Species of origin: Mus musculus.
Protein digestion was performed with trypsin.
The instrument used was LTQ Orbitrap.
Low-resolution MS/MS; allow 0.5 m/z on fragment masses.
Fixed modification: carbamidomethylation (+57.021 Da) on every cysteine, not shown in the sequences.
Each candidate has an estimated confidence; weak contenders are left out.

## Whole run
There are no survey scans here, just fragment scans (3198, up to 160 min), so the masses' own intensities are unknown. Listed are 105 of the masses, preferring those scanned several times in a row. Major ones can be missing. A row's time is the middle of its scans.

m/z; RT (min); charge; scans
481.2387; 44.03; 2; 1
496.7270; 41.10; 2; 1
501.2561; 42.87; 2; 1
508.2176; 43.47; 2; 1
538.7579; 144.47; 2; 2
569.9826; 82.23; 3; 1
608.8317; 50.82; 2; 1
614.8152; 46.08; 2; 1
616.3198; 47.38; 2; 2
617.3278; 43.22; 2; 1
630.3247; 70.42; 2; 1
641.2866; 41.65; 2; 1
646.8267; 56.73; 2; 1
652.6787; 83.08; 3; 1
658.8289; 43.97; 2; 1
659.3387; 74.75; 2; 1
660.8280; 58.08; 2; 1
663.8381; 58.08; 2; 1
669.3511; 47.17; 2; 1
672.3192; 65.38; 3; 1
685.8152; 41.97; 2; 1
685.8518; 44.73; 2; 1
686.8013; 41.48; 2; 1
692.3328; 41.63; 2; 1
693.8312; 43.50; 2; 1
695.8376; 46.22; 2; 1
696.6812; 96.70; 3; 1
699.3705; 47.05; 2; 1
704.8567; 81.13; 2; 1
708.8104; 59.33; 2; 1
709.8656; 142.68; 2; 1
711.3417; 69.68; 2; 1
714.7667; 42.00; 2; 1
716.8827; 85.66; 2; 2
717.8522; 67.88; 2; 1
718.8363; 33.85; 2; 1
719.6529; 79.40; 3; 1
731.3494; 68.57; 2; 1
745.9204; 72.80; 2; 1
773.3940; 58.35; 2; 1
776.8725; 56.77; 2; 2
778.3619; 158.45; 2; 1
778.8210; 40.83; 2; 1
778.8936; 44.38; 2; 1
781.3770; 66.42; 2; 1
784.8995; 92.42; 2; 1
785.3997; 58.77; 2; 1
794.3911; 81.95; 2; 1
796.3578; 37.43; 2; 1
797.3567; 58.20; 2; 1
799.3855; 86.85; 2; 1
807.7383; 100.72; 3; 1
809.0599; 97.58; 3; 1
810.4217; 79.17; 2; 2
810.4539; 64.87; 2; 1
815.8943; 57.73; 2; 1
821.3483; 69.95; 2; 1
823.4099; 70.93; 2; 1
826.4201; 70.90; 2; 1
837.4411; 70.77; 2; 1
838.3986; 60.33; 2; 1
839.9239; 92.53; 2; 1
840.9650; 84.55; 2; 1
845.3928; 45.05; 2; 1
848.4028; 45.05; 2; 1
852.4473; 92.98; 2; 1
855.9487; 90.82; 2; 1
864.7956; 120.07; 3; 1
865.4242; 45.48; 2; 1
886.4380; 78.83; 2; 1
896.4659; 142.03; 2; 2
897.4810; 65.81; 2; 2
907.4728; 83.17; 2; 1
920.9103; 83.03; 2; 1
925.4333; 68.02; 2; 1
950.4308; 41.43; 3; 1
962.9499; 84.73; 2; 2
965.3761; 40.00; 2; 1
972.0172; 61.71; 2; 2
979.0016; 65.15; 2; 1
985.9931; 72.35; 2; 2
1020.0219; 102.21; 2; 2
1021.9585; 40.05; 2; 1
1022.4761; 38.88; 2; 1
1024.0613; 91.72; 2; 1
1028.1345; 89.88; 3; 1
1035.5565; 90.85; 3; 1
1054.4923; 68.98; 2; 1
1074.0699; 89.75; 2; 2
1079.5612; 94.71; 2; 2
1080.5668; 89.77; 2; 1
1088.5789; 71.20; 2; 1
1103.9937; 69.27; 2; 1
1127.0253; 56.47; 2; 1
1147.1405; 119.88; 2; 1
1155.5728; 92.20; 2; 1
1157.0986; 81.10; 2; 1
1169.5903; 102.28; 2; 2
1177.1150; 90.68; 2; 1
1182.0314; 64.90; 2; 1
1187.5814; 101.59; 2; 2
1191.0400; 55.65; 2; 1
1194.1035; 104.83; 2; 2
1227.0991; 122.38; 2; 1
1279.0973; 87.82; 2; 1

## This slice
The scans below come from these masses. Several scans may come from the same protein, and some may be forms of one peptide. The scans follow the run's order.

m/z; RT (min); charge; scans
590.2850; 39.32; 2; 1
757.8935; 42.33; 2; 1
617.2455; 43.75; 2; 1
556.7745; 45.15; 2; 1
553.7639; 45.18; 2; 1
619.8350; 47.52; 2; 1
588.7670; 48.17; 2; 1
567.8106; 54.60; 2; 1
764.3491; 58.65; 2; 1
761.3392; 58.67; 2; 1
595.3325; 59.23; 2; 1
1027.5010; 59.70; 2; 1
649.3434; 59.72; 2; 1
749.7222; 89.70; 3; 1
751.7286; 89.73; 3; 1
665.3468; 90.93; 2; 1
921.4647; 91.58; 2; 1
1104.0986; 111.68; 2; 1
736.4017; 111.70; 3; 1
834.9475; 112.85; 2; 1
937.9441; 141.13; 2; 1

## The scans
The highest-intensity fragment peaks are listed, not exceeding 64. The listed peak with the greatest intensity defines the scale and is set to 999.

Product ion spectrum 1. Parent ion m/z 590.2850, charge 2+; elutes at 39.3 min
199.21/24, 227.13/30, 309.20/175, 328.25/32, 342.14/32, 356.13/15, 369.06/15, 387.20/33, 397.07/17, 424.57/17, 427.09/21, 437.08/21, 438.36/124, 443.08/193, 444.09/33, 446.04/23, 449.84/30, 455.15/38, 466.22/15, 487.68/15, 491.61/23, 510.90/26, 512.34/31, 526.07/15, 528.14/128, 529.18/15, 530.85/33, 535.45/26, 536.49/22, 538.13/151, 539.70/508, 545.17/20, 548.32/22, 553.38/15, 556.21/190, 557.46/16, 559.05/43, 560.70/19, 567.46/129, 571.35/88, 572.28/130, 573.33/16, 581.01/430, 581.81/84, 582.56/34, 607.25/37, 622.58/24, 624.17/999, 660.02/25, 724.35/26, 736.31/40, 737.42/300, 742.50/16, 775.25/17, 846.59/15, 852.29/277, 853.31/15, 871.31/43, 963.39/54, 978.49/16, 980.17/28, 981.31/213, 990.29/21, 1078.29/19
Assignment: TPEDIGEEQR(+6)
ID confidence: firm, 99%
Source protein: Pleckstrin homology-like domain family B member 2 (Phldb2, Q8K1N2)
Assigned peaks: 199.21 b2, 309.20 y2, 328.25 b3, 438.36 y3, 443.08 b4, 444.09 b4 M+1, 528.14 a5, 538.13 b5-H2O, 539.70 y9^2+, 556.21 b5, 567.46 y4, 581.01 parent-H2O^2+, 607.25 y5-NH3, 624.17 y5, 724.35 b7-H2O, 737.42 y6, 852.29 y7, 871.31 b8, 963.39 y8-H2O, 981.31 y8

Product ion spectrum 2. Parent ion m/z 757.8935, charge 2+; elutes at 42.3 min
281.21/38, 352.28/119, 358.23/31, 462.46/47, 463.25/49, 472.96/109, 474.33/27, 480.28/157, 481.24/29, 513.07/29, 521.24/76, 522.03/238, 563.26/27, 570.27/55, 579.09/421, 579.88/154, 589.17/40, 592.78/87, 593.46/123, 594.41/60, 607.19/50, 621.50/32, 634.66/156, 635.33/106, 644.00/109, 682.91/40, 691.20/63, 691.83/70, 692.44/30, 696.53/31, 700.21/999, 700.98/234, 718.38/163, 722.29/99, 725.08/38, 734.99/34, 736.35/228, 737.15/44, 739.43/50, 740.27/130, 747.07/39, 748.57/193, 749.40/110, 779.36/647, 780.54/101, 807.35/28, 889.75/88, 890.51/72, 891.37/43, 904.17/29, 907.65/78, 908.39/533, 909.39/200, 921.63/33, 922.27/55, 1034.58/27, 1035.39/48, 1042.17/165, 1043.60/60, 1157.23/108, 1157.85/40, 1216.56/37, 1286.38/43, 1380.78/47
Assignment: DLEDK(+6)EGEIQAGAK(+6)
ID confidence: firm, 99%
Source protein: Cytoplasmic dynein 1 intermediate chain 2 (Dync1i2, O88487)
Assigned peaks: 281.21 y3, 352.28 y4, 358.23 b3, 463.25 y5-NH3, 472.96 b4, 480.28 y5, 481.24 y5 M+1, 522.03 y10^2+, 579.09 y11^2+ or a5, 589.17 b5-H2O, 593.46 y6, 594.41 y6 M+1, 607.19 b5, 644.00 y12^2+, 700.21 y13^2+, 718.38 b6-H2O, 722.29 y7, 736.35 b6, 737.15 b6 M+1, 748.57 parent-H2O^2+, 779.36 y8, 780.54 y8 M+1, 908.39 y9, 909.39 y9 M+1, 922.27 b8, 1035.39 b9, 1216.56 b11-H2O

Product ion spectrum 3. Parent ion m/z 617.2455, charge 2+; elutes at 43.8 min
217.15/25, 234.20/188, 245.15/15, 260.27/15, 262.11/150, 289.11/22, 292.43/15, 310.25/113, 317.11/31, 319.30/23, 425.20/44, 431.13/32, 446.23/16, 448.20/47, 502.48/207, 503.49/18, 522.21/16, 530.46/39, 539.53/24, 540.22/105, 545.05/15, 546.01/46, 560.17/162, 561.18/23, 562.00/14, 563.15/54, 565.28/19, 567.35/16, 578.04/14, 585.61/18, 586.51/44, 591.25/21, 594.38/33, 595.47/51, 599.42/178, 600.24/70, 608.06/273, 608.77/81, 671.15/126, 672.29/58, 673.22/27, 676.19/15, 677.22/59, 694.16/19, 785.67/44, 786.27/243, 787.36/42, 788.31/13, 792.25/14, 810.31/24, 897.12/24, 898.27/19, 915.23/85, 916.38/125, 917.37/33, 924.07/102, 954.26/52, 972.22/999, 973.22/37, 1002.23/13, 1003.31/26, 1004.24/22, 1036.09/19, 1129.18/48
Assignment: NFGEDMDDER(+6)
ID confidence: firm, 99%
Source protein: Polyadenylate-binding protein 1 (Pabpc1, P29341)
Assigned peaks: 234.20 a2, 262.11 b2, 310.25 y2, 319.30 b3, 425.20 y3, 431.13 b4-NH3, 448.20 b4, 540.22 y4, 546.01 b5-NH3, 560.17 y9^2+, 563.15 b5, 608.06 parent-H2O^2+, 671.15 y5, 672.29 y5 M+1, 677.22 b6-NH3, 786.27 y6, 787.36 y6 M+1, 915.23 y7, 924.07 b8, 954.26 y8-H2O, 972.22 y8, 973.22 y8 M+1

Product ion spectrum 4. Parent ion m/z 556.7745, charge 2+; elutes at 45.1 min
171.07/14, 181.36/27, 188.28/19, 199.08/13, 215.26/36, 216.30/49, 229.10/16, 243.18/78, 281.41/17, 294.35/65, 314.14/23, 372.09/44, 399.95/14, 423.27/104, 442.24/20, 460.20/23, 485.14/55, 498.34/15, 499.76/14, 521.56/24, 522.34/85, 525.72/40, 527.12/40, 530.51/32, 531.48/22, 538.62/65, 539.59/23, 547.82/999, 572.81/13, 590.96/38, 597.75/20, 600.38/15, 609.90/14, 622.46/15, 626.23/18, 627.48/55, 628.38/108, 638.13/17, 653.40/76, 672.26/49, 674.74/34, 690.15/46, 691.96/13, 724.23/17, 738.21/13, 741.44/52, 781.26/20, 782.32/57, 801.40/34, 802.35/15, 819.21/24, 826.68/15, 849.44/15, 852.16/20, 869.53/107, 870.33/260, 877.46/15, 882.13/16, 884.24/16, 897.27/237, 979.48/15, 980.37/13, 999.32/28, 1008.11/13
Assignment: NTDEMVELR(+6)
ID confidence: firm, 99%
Source protein: Heterogeneous nuclear ribonucleoprotein K (Hnrnpk, P61979)
Assigned peaks: 216.30 b2, 294.35 y2, 314.14 b3-NH3, 423.27 y3, 460.20 b4, 522.34 y4, 547.82 parent-H2O^2+, 653.40 y5, 672.26 b6-H2O, 690.15 b6, 782.32 y6, 801.40 b7-H2O, 819.21 b7, 897.27 y7

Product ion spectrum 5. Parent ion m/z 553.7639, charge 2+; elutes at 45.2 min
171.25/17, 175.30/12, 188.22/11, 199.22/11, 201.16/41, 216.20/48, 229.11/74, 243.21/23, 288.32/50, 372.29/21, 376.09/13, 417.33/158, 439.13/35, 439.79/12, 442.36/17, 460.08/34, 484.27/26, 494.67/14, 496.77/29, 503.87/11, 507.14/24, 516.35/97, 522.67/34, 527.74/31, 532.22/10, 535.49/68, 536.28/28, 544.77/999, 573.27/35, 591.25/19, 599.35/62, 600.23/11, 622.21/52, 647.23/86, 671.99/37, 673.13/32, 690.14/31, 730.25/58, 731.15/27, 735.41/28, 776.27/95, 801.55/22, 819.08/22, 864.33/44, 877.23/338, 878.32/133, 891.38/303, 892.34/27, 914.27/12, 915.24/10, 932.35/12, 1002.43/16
Relative to scan 4, the neutral mass is about 6.02 Da lighter. The peaks in common include scan 4's b2, b4 and b6. Shifted by that mass: that scan's y2 to 288.32, y3 to 417.33, y4 to 516.35, y5 to 647.23, y6 to 776.27.
Assignment: NTDEMVELR
ID confidence: firm, 99%
Source protein: Heterogeneous nuclear ribonucleoprotein K (Hnrnpk, P61979)
Assigned peaks: 216.20 b2, 288.32 y2, 417.33 y3, 460.08 b4, 496.77 y8^2+, 516.35 y4, 544.77 parent-H2O^2+, 573.27 b5-H2O, 647.23 y5, 690.14 b6, 776.27 y6, 891.38 y7, 892.34 y7 M+1, 932.35 b8

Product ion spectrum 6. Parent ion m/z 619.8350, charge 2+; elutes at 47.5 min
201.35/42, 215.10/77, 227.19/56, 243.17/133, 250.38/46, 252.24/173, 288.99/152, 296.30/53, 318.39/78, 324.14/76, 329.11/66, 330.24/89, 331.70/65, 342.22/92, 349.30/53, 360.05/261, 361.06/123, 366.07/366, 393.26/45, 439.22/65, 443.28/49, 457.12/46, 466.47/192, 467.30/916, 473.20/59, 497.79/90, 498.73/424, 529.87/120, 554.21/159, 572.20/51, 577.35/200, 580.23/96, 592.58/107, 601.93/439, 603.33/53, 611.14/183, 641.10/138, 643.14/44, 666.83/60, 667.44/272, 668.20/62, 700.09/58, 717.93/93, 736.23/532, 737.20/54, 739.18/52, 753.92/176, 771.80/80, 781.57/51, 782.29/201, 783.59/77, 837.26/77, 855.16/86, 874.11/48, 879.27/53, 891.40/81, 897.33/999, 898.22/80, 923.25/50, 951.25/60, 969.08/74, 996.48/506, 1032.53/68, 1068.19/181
Assignment: ELVDDSITNVK(+6)
ID confidence: firm, 99%
Source protein: Protein-L-isoaspartate(D-aspartate) O-methyltransferase (Pcmt1, P23506)
Assigned peaks: 215.10 a2, 243.17 b2, 252.24 y2, 324.14 b3-H2O, 342.22 b3, 349.30 y3-NH3, 366.07 y3, 439.22 b4-H2O, 457.12 b4, 467.30 y4, 498.73 y9^2+, 554.21 b5-H2O, 572.20 b5, 580.23 y5, 641.10 b6-H2O, 667.44 y6, 782.29 y7, 879.27 y8-H2O, 897.33 y8, 898.22 y8 M+1, 996.48 y9

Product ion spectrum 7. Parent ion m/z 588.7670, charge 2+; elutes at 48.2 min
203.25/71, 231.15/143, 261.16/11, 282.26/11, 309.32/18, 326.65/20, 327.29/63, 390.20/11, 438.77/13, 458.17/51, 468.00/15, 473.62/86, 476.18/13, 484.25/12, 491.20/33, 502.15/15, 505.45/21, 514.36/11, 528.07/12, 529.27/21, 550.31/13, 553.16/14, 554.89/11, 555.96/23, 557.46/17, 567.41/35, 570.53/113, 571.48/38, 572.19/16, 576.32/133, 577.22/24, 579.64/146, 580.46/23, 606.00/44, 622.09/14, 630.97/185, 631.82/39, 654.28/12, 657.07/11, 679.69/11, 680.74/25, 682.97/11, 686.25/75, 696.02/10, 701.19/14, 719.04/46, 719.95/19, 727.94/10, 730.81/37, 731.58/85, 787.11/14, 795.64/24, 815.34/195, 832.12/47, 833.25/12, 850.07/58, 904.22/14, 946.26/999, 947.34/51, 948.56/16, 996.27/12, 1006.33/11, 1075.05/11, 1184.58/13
Assignment: TEMEDLMSSK(+6)
ID confidence: firm, 99%
Source protein: Myosin-9 (Myh9, Q8VDD5)
Assigned peaks: 231.15 b2, 327.29 y3, 458.17 y4, 473.62 y8^2+, 491.20 b4, 529.27 y9-H2O^2+, 579.64 parent-H2O^2+, 606.00 b5, 686.25 y6, 719.04 b6, 719.95 b6 M+1, 815.34 y7, 832.12 b7-H2O, 833.25 b7-H2O M+1, 850.07 b7, 946.26 y8, 947.34 y8 M+1

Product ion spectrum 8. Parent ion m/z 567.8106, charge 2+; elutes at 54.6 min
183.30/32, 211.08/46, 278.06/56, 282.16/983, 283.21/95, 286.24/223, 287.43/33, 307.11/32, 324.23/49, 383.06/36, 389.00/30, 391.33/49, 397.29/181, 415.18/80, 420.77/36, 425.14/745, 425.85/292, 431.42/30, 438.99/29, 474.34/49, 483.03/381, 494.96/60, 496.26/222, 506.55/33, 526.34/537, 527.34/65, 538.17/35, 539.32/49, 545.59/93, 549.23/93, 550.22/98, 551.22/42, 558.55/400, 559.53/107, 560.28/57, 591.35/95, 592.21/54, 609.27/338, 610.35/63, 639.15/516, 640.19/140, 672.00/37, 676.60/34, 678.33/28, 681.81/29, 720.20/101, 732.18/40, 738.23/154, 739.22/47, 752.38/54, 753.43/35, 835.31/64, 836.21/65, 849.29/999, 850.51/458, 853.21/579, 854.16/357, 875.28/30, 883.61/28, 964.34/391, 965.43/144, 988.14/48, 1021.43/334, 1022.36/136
Assignment: LGDPLLEDTR(+6)
ID confidence: firm, 99%
Source protein: 4-trimethylaminobutyraldehyde dehydrogenase (Aldh9a1, Q9JLJ2)
Assigned peaks: 282.16 y2, 286.24 b3, 383.06 b4, 397.29 y3, 425.14 y7^2+, 483.03 y8^2+, 496.26 b5, 526.34 y4, 527.34 y4 M+1, 558.55 parent-H2O^2+, 591.35 b6-H2O, 609.27 b6, 610.35 b6 M+1, 639.15 y5, 640.19 y5 M+1, 720.20 b7-H2O, 738.23 b7, 739.22 b7 M+1, 752.38 y6, 835.31 b8-H2O, 849.29 y7, 853.21 b8, 854.16 b8 M+1, 964.34 y8, 965.43 y8 M+1, 1021.43 y9, 1022.36 y9 M+1

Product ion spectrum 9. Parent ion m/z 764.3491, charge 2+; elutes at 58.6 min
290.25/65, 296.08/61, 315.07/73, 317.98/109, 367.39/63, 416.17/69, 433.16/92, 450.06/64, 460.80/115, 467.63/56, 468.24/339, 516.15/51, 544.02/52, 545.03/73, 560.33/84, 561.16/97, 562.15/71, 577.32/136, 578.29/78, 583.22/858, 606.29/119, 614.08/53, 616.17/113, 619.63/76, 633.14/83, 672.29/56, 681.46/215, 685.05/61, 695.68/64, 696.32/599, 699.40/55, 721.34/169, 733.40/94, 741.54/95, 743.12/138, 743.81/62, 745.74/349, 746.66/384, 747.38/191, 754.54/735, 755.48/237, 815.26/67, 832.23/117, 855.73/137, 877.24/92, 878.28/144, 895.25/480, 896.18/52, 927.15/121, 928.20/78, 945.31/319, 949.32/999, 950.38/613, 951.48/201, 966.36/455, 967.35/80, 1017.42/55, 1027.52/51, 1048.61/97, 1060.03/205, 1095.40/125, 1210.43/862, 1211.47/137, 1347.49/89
Assignment: WMDEAQALDTADR(+6)
ID confidence: firm, 99%
Source protein: N-alpha-acetyltransferase 15, NatA auxiliary subunit (Naa15, Q80UM3)
Assigned peaks: 296.08 y2, 317.98 b2, 433.16 b3, 450.06 y4-H2O, 468.24 y4, 544.02 b4-H2O, 545.03 b4-NH3, 583.22 y5, 633.14 b5, 696.32 y6, 743.12 b6-H2O, 815.26 b7-NH3, 832.23 b7, 877.24 y8-H2O, 878.28 y8-NH3, 895.25 y8, 896.18 y8 M+1, 927.15 b8-H2O, 945.31 b8, 966.36 y9, 967.35 y9 M+1, 1095.40 y10, 1210.43 y11, 1211.47 y11 M+1, 1347.49 b12

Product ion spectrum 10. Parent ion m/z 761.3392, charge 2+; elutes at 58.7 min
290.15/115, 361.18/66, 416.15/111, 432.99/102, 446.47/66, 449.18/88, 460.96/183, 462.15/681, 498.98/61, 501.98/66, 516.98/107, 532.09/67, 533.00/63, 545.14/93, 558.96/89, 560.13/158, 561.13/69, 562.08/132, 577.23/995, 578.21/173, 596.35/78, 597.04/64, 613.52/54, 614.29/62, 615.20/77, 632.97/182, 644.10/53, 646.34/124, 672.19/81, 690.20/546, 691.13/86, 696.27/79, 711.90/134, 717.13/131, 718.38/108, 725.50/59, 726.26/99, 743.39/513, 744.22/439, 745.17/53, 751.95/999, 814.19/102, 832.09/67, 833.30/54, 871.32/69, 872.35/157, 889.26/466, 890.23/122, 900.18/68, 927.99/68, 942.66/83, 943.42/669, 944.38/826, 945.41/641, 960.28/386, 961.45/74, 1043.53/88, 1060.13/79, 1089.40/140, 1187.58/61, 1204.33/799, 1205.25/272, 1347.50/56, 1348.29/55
Against scan 9, this peptide measures about 6.02 Da lighter. Shared peaks include scan 9's b3, b5, b7 and b12. Shifted by that mass: scan 9's y4 to 462.15, y5 to 577.23, y6 to 690.20, y8 to 889.26, y9 to 960.28.
Assignment: WMDEAQALDTADR
ID confidence: firm, 99%
Source protein: N-alpha-acetyltransferase 15, NatA auxiliary subunit (Naa15, Q80UM3)
Assigned peaks: 290.15 y2 or a2, 361.18 y3, 432.99 b3, 462.15 y4, 545.14 y10^2+ or b4-NH3, 560.13 y5-NH3, 561.13 y5-NH3 M+1, 562.08 b4, 577.23 y5, 578.21 y5 M+1, 615.20 b5-H2O, 632.97 b5, 672.19 y6-H2O, 690.20 y6, 691.13 y6 M+1, 751.95 parent-H2O^2+, 814.19 b7-H2O, 832.09 b7, 871.32 y8-H2O, 872.35 y8-NH3, 889.26 y8, 890.23 y8 M+1, 960.28 y9, 961.45 y9 M+1, 1089.40 y10, 1204.33 y11, 1205.25 y11 M+1, 1347.50 b12

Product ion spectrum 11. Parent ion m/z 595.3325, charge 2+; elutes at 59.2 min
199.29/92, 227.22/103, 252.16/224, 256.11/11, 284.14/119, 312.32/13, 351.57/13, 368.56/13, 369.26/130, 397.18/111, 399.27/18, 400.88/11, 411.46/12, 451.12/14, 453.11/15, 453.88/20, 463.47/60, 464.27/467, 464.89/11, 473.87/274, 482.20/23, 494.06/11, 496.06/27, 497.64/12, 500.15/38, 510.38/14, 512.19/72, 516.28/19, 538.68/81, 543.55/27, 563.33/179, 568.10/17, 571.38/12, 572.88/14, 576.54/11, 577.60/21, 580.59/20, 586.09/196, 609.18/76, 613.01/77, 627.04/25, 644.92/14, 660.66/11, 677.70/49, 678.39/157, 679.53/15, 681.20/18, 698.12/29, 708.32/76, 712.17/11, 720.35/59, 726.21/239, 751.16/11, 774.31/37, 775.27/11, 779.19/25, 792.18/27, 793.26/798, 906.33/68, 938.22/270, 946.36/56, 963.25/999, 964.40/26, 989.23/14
Assignment: LIGIDDVPDAR(+6)
ID confidence: firm, 99%
Source protein: Disabled homolog 2 (Dab2, P98078)
Assigned peaks: 227.22 b2, 252.16 y2, 284.14 b3, 369.26 a4, 397.18 b4, 464.27 y4, 482.20 y9^2+, 512.19 b5, 538.68 y10^2+, 563.33 y5, 586.09 parent-H2O^2+, 609.18 b6-H2O, 678.39 y6, 679.53 y6 M+1, 708.32 b7-H2O, 726.21 b7, 793.26 y7, 906.33 y8, 938.22 b9, 946.36 y9-NH3, 963.25 y9, 964.40 y9 M+1

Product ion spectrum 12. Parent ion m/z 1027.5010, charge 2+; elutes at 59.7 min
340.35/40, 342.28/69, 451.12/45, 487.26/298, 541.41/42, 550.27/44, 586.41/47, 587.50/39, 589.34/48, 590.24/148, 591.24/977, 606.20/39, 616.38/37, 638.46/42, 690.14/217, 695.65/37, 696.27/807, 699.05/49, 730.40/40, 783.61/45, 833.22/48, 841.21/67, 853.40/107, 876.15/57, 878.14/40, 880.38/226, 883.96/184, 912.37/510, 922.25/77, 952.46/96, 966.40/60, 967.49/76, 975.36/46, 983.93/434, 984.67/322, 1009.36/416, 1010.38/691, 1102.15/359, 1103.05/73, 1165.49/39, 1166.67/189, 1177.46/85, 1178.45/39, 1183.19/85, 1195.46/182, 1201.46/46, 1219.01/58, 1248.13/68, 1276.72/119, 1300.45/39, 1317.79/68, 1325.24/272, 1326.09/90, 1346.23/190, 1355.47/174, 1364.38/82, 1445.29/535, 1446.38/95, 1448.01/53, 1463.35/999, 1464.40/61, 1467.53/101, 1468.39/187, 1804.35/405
Assignment: EQGATVLCGGEVYVPEDPK(+6)
ID confidence: firm, 99%
Source protein: 4-trimethylaminobutyraldehyde dehydrogenase (Aldh9a1, Q9JLJ2)
Assigned peaks: 487.26 b5, 541.41 y9^2+, 591.24 y5, 690.14 y6, 699.05 b7, 841.21 b8-H2O, 853.40 y7, 952.46 y8, 1102.15 b11, 1103.05 b11 M+1, 1177.46 y11-H2O, 1183.19 b12-H2O, 1195.46 y11, 1201.46 b12, 1346.23 b13-H2O, 1355.47 y12, 1364.38 b13, 1463.35 b14, 1464.40 b14 M+1, 1468.39 y13, 1804.35 b17

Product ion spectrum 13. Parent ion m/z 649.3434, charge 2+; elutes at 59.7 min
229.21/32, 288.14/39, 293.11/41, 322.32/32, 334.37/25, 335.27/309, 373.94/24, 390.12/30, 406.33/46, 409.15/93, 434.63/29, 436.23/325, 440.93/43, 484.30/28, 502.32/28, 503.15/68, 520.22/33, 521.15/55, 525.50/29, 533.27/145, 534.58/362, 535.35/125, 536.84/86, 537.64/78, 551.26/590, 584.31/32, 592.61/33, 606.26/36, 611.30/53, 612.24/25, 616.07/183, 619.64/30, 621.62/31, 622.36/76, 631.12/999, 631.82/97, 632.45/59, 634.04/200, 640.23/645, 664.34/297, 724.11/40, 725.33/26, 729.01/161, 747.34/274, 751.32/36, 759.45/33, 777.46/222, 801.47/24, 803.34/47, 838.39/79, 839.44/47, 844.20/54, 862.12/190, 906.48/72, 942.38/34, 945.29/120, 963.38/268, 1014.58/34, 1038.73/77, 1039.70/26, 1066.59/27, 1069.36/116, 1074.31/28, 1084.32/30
Assignment: EVYELLDTPGR(+6)
ID confidence: firm, 99%
Source protein: Bifunctional phosphoribosylaminoimidazole carboxylase/phosphoribosylaminoimidazole succinocarboxamide synthetase (Paics, Q9DCL9)
Assigned peaks: 229.21 b2, 335.27 y3, 436.23 y4, 503.15 b4-H2O, 521.15 b4, 533.27 y5-H2O, 551.26 y5, 606.26 a5, 640.23 parent-H2O^2+, 664.34 y6, 747.34 b6, 759.45 y7-H2O, 777.46 y7, 906.48 y8, 945.29 b8-H2O, 963.38 b8, 1069.36 y9

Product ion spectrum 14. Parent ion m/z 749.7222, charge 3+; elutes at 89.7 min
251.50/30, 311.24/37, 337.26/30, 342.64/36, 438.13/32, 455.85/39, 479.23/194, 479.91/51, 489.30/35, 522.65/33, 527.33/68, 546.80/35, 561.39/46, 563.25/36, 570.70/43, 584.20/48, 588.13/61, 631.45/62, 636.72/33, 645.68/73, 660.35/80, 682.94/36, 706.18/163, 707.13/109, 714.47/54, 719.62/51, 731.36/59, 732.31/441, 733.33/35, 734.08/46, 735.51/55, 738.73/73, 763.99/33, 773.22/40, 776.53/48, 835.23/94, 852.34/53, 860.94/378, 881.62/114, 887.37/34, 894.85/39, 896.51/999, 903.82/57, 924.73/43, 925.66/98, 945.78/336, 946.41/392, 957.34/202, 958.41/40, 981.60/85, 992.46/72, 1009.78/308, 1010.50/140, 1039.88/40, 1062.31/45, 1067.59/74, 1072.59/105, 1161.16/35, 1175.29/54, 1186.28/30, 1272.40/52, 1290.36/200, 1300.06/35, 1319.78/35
Assignment: IDGAVAPDHWLDPSIVWEVK
ID confidence: firm, 99%
Source protein: DNA ligase 1 (Lig1, P37913)
Assigned peaks: 479.23 y8^2+, 527.33 b6, 561.39 y4, 660.35 y5, 706.18 y19-H2O^3+, 835.23 b16-H2O^2+, 860.94 y14^2+, 896.51 y15^2+, 946.41 y16^2+, 957.34 y8, 958.41 y8 M+1, 981.60 y17^2+, 1009.78 y18^2+, 1067.59 y19^2+, 1072.59 y9, 1290.36 b12

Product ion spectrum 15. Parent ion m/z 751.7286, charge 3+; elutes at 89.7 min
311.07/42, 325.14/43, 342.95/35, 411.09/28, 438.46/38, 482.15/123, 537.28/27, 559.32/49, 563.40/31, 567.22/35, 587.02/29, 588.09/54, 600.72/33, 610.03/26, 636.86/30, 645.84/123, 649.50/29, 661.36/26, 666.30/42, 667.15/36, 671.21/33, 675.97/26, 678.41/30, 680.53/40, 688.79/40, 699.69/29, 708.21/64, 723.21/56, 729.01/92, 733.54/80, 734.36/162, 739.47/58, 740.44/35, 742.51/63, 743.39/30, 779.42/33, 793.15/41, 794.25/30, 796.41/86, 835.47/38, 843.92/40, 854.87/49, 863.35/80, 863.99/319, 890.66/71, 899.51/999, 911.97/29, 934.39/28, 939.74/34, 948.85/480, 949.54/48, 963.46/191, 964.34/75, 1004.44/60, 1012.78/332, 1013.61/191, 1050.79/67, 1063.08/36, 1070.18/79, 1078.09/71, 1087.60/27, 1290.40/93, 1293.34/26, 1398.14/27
Against scan 14, the neutral mass is about 6.02 Da heavier. The peaks in common include scan 14's b12. Moved by the same mass, divided by the ion's charge: scan 14's y4 to 567.22, y5 to 666.30, y8 to 963.46, y8^2+ to 482.15, y14^2+ to 863.99.
Assignment: IDGAVAPDHWLDPSIVWEVK(+6)
ID confidence: firm, 99%
Source protein: DNA ligase 1 (Lig1, P37913)
Assigned peaks: 482.15 y8^2+, 567.22 y4, 645.84 b12^2+, 666.30 y5, 729.01 b14-H2O^2+, 779.42 y6, 843.92 b16^2+, 863.99 y14^2+, 899.51 y15^2+, 948.85 y16^2+, 963.46 y8, 964.34 y8 M+1, 1012.78 y18^2+, 1290.40 b12

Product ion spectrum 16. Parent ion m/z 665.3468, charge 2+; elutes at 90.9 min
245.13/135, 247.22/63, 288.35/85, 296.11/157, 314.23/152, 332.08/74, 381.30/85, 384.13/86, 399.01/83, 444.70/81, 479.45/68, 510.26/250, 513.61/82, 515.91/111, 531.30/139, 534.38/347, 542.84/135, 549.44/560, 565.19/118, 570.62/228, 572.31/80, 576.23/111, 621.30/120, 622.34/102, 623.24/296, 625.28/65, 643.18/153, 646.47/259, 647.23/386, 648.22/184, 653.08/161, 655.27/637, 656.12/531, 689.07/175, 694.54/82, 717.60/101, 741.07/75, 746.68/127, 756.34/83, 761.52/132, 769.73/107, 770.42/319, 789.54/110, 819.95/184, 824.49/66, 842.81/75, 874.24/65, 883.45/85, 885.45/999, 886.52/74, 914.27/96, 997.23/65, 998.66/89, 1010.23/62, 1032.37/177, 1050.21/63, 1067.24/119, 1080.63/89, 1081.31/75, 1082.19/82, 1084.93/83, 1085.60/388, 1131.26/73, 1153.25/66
Assignment: MLSLDFLDDVR(+6)
ID confidence: firm, 99%
Source protein: Signal peptidase complex catalytic subunit SEC11A (Sec11a, Q9R0P6)
Assigned peaks: 245.13 b2, 314.23 b3-H2O, 332.08 b3, 510.26 y4, 534.38 y9-H2O^2+, 623.24 y5, 770.42 y6, 885.45 y7, 886.52 y7 M+1, 998.66 y8, 1085.60 y9

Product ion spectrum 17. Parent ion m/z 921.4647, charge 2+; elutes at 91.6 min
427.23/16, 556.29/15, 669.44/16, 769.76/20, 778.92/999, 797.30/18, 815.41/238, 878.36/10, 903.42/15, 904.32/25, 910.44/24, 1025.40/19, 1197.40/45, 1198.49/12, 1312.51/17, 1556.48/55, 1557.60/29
Assignment: WVPFDGDDIQLEFVR(+6)
ID confidence: firm, 99%
Source protein: Dolichyl-diphosphooligosaccharide--protein glycosyltransferase 48 kDa subunit (Ddost, O54734)
Assigned peaks: 427.23 y3, 556.29 y4, 769.76 y13-H2O^2+, 778.92 y13^2+, 797.30 y6, 904.32 a8, 910.44 y7, 1197.40 y10, 1198.49 y10 M+1, 1556.48 y13, 1557.60 y13 M+1

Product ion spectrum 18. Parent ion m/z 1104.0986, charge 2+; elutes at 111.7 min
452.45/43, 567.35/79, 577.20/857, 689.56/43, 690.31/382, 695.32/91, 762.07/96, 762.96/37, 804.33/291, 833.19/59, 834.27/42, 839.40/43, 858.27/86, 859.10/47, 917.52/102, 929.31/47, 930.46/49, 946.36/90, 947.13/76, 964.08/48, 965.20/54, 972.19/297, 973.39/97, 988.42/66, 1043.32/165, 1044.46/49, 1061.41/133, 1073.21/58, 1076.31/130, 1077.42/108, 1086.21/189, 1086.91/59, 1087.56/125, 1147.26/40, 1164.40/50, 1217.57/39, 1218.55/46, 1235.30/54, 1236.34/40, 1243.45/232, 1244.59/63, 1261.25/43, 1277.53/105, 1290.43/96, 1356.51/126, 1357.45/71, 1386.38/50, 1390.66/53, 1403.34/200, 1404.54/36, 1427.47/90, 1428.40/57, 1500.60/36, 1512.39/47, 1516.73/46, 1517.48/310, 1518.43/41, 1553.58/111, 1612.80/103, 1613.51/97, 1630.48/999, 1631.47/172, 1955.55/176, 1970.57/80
Assignment: DVLNLVYLCEALNLPEVAR(+6)
ID confidence: firm, 99%
Source protein: UDP-glucose 6-dehydrogenase (Ugdh, O70475)
Assigned peaks: 577.20 y5, 690.31 y6, 804.33 y7, 917.52 y8, 930.46 b8, 988.42 y9, 1073.21 b9-NH3, 1277.53 y11, 1290.43 b11, 1386.38 b12-NH3, 1390.66 y12, 1403.34 b12, 1404.54 b12 M+1, 1500.60 b13-NH3, 1517.48 b13, 1518.43 b13 M+1, 1553.58 y13, 1612.80 b14-H2O, 1613.51 b14-NH3, 1630.48 b14, 1631.47 b14 M+1

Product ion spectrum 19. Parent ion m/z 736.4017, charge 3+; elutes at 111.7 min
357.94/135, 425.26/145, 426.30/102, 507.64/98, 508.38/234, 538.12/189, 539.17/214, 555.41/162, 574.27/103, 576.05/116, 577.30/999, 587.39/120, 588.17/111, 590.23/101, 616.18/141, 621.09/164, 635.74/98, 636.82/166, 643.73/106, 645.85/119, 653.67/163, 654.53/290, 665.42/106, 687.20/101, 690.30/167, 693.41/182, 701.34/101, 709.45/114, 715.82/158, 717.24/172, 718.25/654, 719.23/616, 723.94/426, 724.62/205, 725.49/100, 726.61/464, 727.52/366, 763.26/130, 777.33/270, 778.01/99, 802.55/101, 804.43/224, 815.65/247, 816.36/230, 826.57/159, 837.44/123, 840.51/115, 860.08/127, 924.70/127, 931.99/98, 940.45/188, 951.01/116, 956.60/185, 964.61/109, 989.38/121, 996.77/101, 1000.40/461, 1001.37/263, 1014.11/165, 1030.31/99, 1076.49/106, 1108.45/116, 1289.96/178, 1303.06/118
Same neutral mass as scan 18, at another charge and at about the same time. Recurring here: that scan's y5, y6 and y7.
Assignment: DVLNLVYLCEALNLPEVAR(+6)
ID confidence: good, 85%
Source protein: UDP-glucose 6-dehydrogenase (Ugdh, O70475)
Assigned peaks: 425.26 b4-NH3, 555.41 b5, 577.30 y5, 645.85 b11^2+, 654.53 b6, 690.30 y6, 777.33 y13^2+, 804.43 y7, 940.45 y16^2+, 1014.11 b18^2+

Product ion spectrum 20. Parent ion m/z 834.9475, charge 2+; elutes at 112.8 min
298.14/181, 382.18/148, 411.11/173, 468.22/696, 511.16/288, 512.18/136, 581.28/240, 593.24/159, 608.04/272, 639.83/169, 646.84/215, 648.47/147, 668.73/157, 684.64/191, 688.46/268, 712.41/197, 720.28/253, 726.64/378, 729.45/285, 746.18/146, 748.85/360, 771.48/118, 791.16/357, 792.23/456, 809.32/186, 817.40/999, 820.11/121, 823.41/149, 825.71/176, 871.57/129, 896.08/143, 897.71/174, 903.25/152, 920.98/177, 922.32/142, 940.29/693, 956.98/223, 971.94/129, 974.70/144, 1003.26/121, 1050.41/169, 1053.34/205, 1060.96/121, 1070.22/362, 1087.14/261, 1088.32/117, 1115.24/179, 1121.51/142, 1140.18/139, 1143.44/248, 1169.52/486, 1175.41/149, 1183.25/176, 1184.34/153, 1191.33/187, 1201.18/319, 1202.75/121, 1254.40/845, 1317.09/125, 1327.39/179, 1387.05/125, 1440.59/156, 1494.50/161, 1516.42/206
Assignment: DLSVNSLMDILSEVK(+6)
ID confidence: firm, 99%
Source protein: Ubiquitin-like modifier-activating enzyme 6 (Uba6, Q8C7R4)
Assigned peaks: 468.22 y4, 511.16 b5-H2O, 581.28 y5, 792.23 y7-NH3, 809.32 y7, 825.71 parent-H2O^2+, 922.32 y8-H2O, 940.29 y8, 1053.34 y9, 1070.22 b10-H2O, 1140.18 y10, 1183.25 b11-H2O, 1201.18 b11, 1254.40 y11, 1440.59 y13, 1516.42 b14

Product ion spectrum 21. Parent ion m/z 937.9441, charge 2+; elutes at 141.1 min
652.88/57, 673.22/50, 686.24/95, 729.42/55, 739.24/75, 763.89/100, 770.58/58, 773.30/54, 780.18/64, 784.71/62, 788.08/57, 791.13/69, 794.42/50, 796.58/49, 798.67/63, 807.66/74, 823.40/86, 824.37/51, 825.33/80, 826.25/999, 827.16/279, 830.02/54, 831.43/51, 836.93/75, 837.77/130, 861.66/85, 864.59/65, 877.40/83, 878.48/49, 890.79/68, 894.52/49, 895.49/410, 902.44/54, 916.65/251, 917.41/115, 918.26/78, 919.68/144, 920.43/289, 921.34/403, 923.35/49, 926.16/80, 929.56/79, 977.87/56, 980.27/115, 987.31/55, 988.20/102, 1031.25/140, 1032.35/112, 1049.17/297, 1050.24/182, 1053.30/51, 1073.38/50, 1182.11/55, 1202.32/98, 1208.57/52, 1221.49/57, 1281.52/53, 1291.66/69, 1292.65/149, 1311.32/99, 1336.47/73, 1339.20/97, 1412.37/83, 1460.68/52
Assignment: YADLTEDQLPSCESLK(+6)
ID confidence: tentative, 50%
Source protein: Phosphoglycerate mutase 1 (Pgam1, Q9DBJ1), if the peptide is right
Assigned peaks: 780.18 a7, 826.25 y7, 827.16 y7 M+1, 1031.25 b9-H2O, 1032.35 b9-H2O M+1, 1049.17 b9, 1050.24 b9 M+1, 1311.32 y11, 1412.37 y12

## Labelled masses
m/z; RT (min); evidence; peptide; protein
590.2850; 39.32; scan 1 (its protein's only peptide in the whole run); TPEDIGEEQR(+6); Phldb2 (rests on one peptide)
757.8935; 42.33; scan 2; DLEDK(+6)EGEIQAGAK(+6); Dync1i2
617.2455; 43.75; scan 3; NFGEDMDDER(+6); Pabpc1
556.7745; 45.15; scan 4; NTDEMVELR(+6); Hnrnpk
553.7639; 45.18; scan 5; NTDEMVELR; Hnrnpk
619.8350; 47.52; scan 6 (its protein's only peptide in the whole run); ELVDDSITNVK(+6); Pcmt1 (rests on one peptide)
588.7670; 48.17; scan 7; TEMEDLMSSK(+6); Myh9
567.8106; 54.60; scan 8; LGDPLLEDTR(+6); Aldh9a1
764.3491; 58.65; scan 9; WMDEAQALDTADR(+6); Naa15
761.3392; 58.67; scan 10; WMDEAQALDTADR; Naa15
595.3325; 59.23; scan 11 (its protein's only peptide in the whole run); LIGIDDVPDAR(+6); Dab2 (rests on one peptide)
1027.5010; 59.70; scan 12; EQGATVLCGGEVYVPEDPK(+6); Aldh9a1
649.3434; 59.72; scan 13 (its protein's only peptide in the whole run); EVYELLDTPGR(+6); Paics (rests on one peptide)
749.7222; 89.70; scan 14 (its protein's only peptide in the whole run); IDGAVAPDHWLDPSIVWEVK; Lig1 (rests on one peptide)
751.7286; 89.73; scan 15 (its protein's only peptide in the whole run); IDGAVAPDHWLDPSIVWEVK(+6); Lig1 (rests on one peptide)
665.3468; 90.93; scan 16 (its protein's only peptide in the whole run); MLSLDFLDDVR(+6); Sec11a (rests on one peptide)
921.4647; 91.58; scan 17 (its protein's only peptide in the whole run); WVPFDGDDIQLEFVR(+6); Ddost (rests on one peptide)
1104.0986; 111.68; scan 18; DVLNLVYLCEALNLPEVAR(+6); Ugdh
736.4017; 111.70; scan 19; DVLNLVYLCEALNLPEVAR(+6); Ugdh
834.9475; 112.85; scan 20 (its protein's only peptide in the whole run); DLSVNSLMDILSEVK(+6); Uba6 (rests on one peptide)
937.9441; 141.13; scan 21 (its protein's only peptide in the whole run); YADLTEDQLPSCESLK(+6) (uncertain); Pgam1, if the peptide is right (rests on one peptide)

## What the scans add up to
- Scans 8 and 12: 2 peptides of 4-trimethylaminobutyraldehyde dehydrogenase (Aldh9a1, Q9JLJ2). These scans cover residues 317-326 and 348-366 of its 494 residues.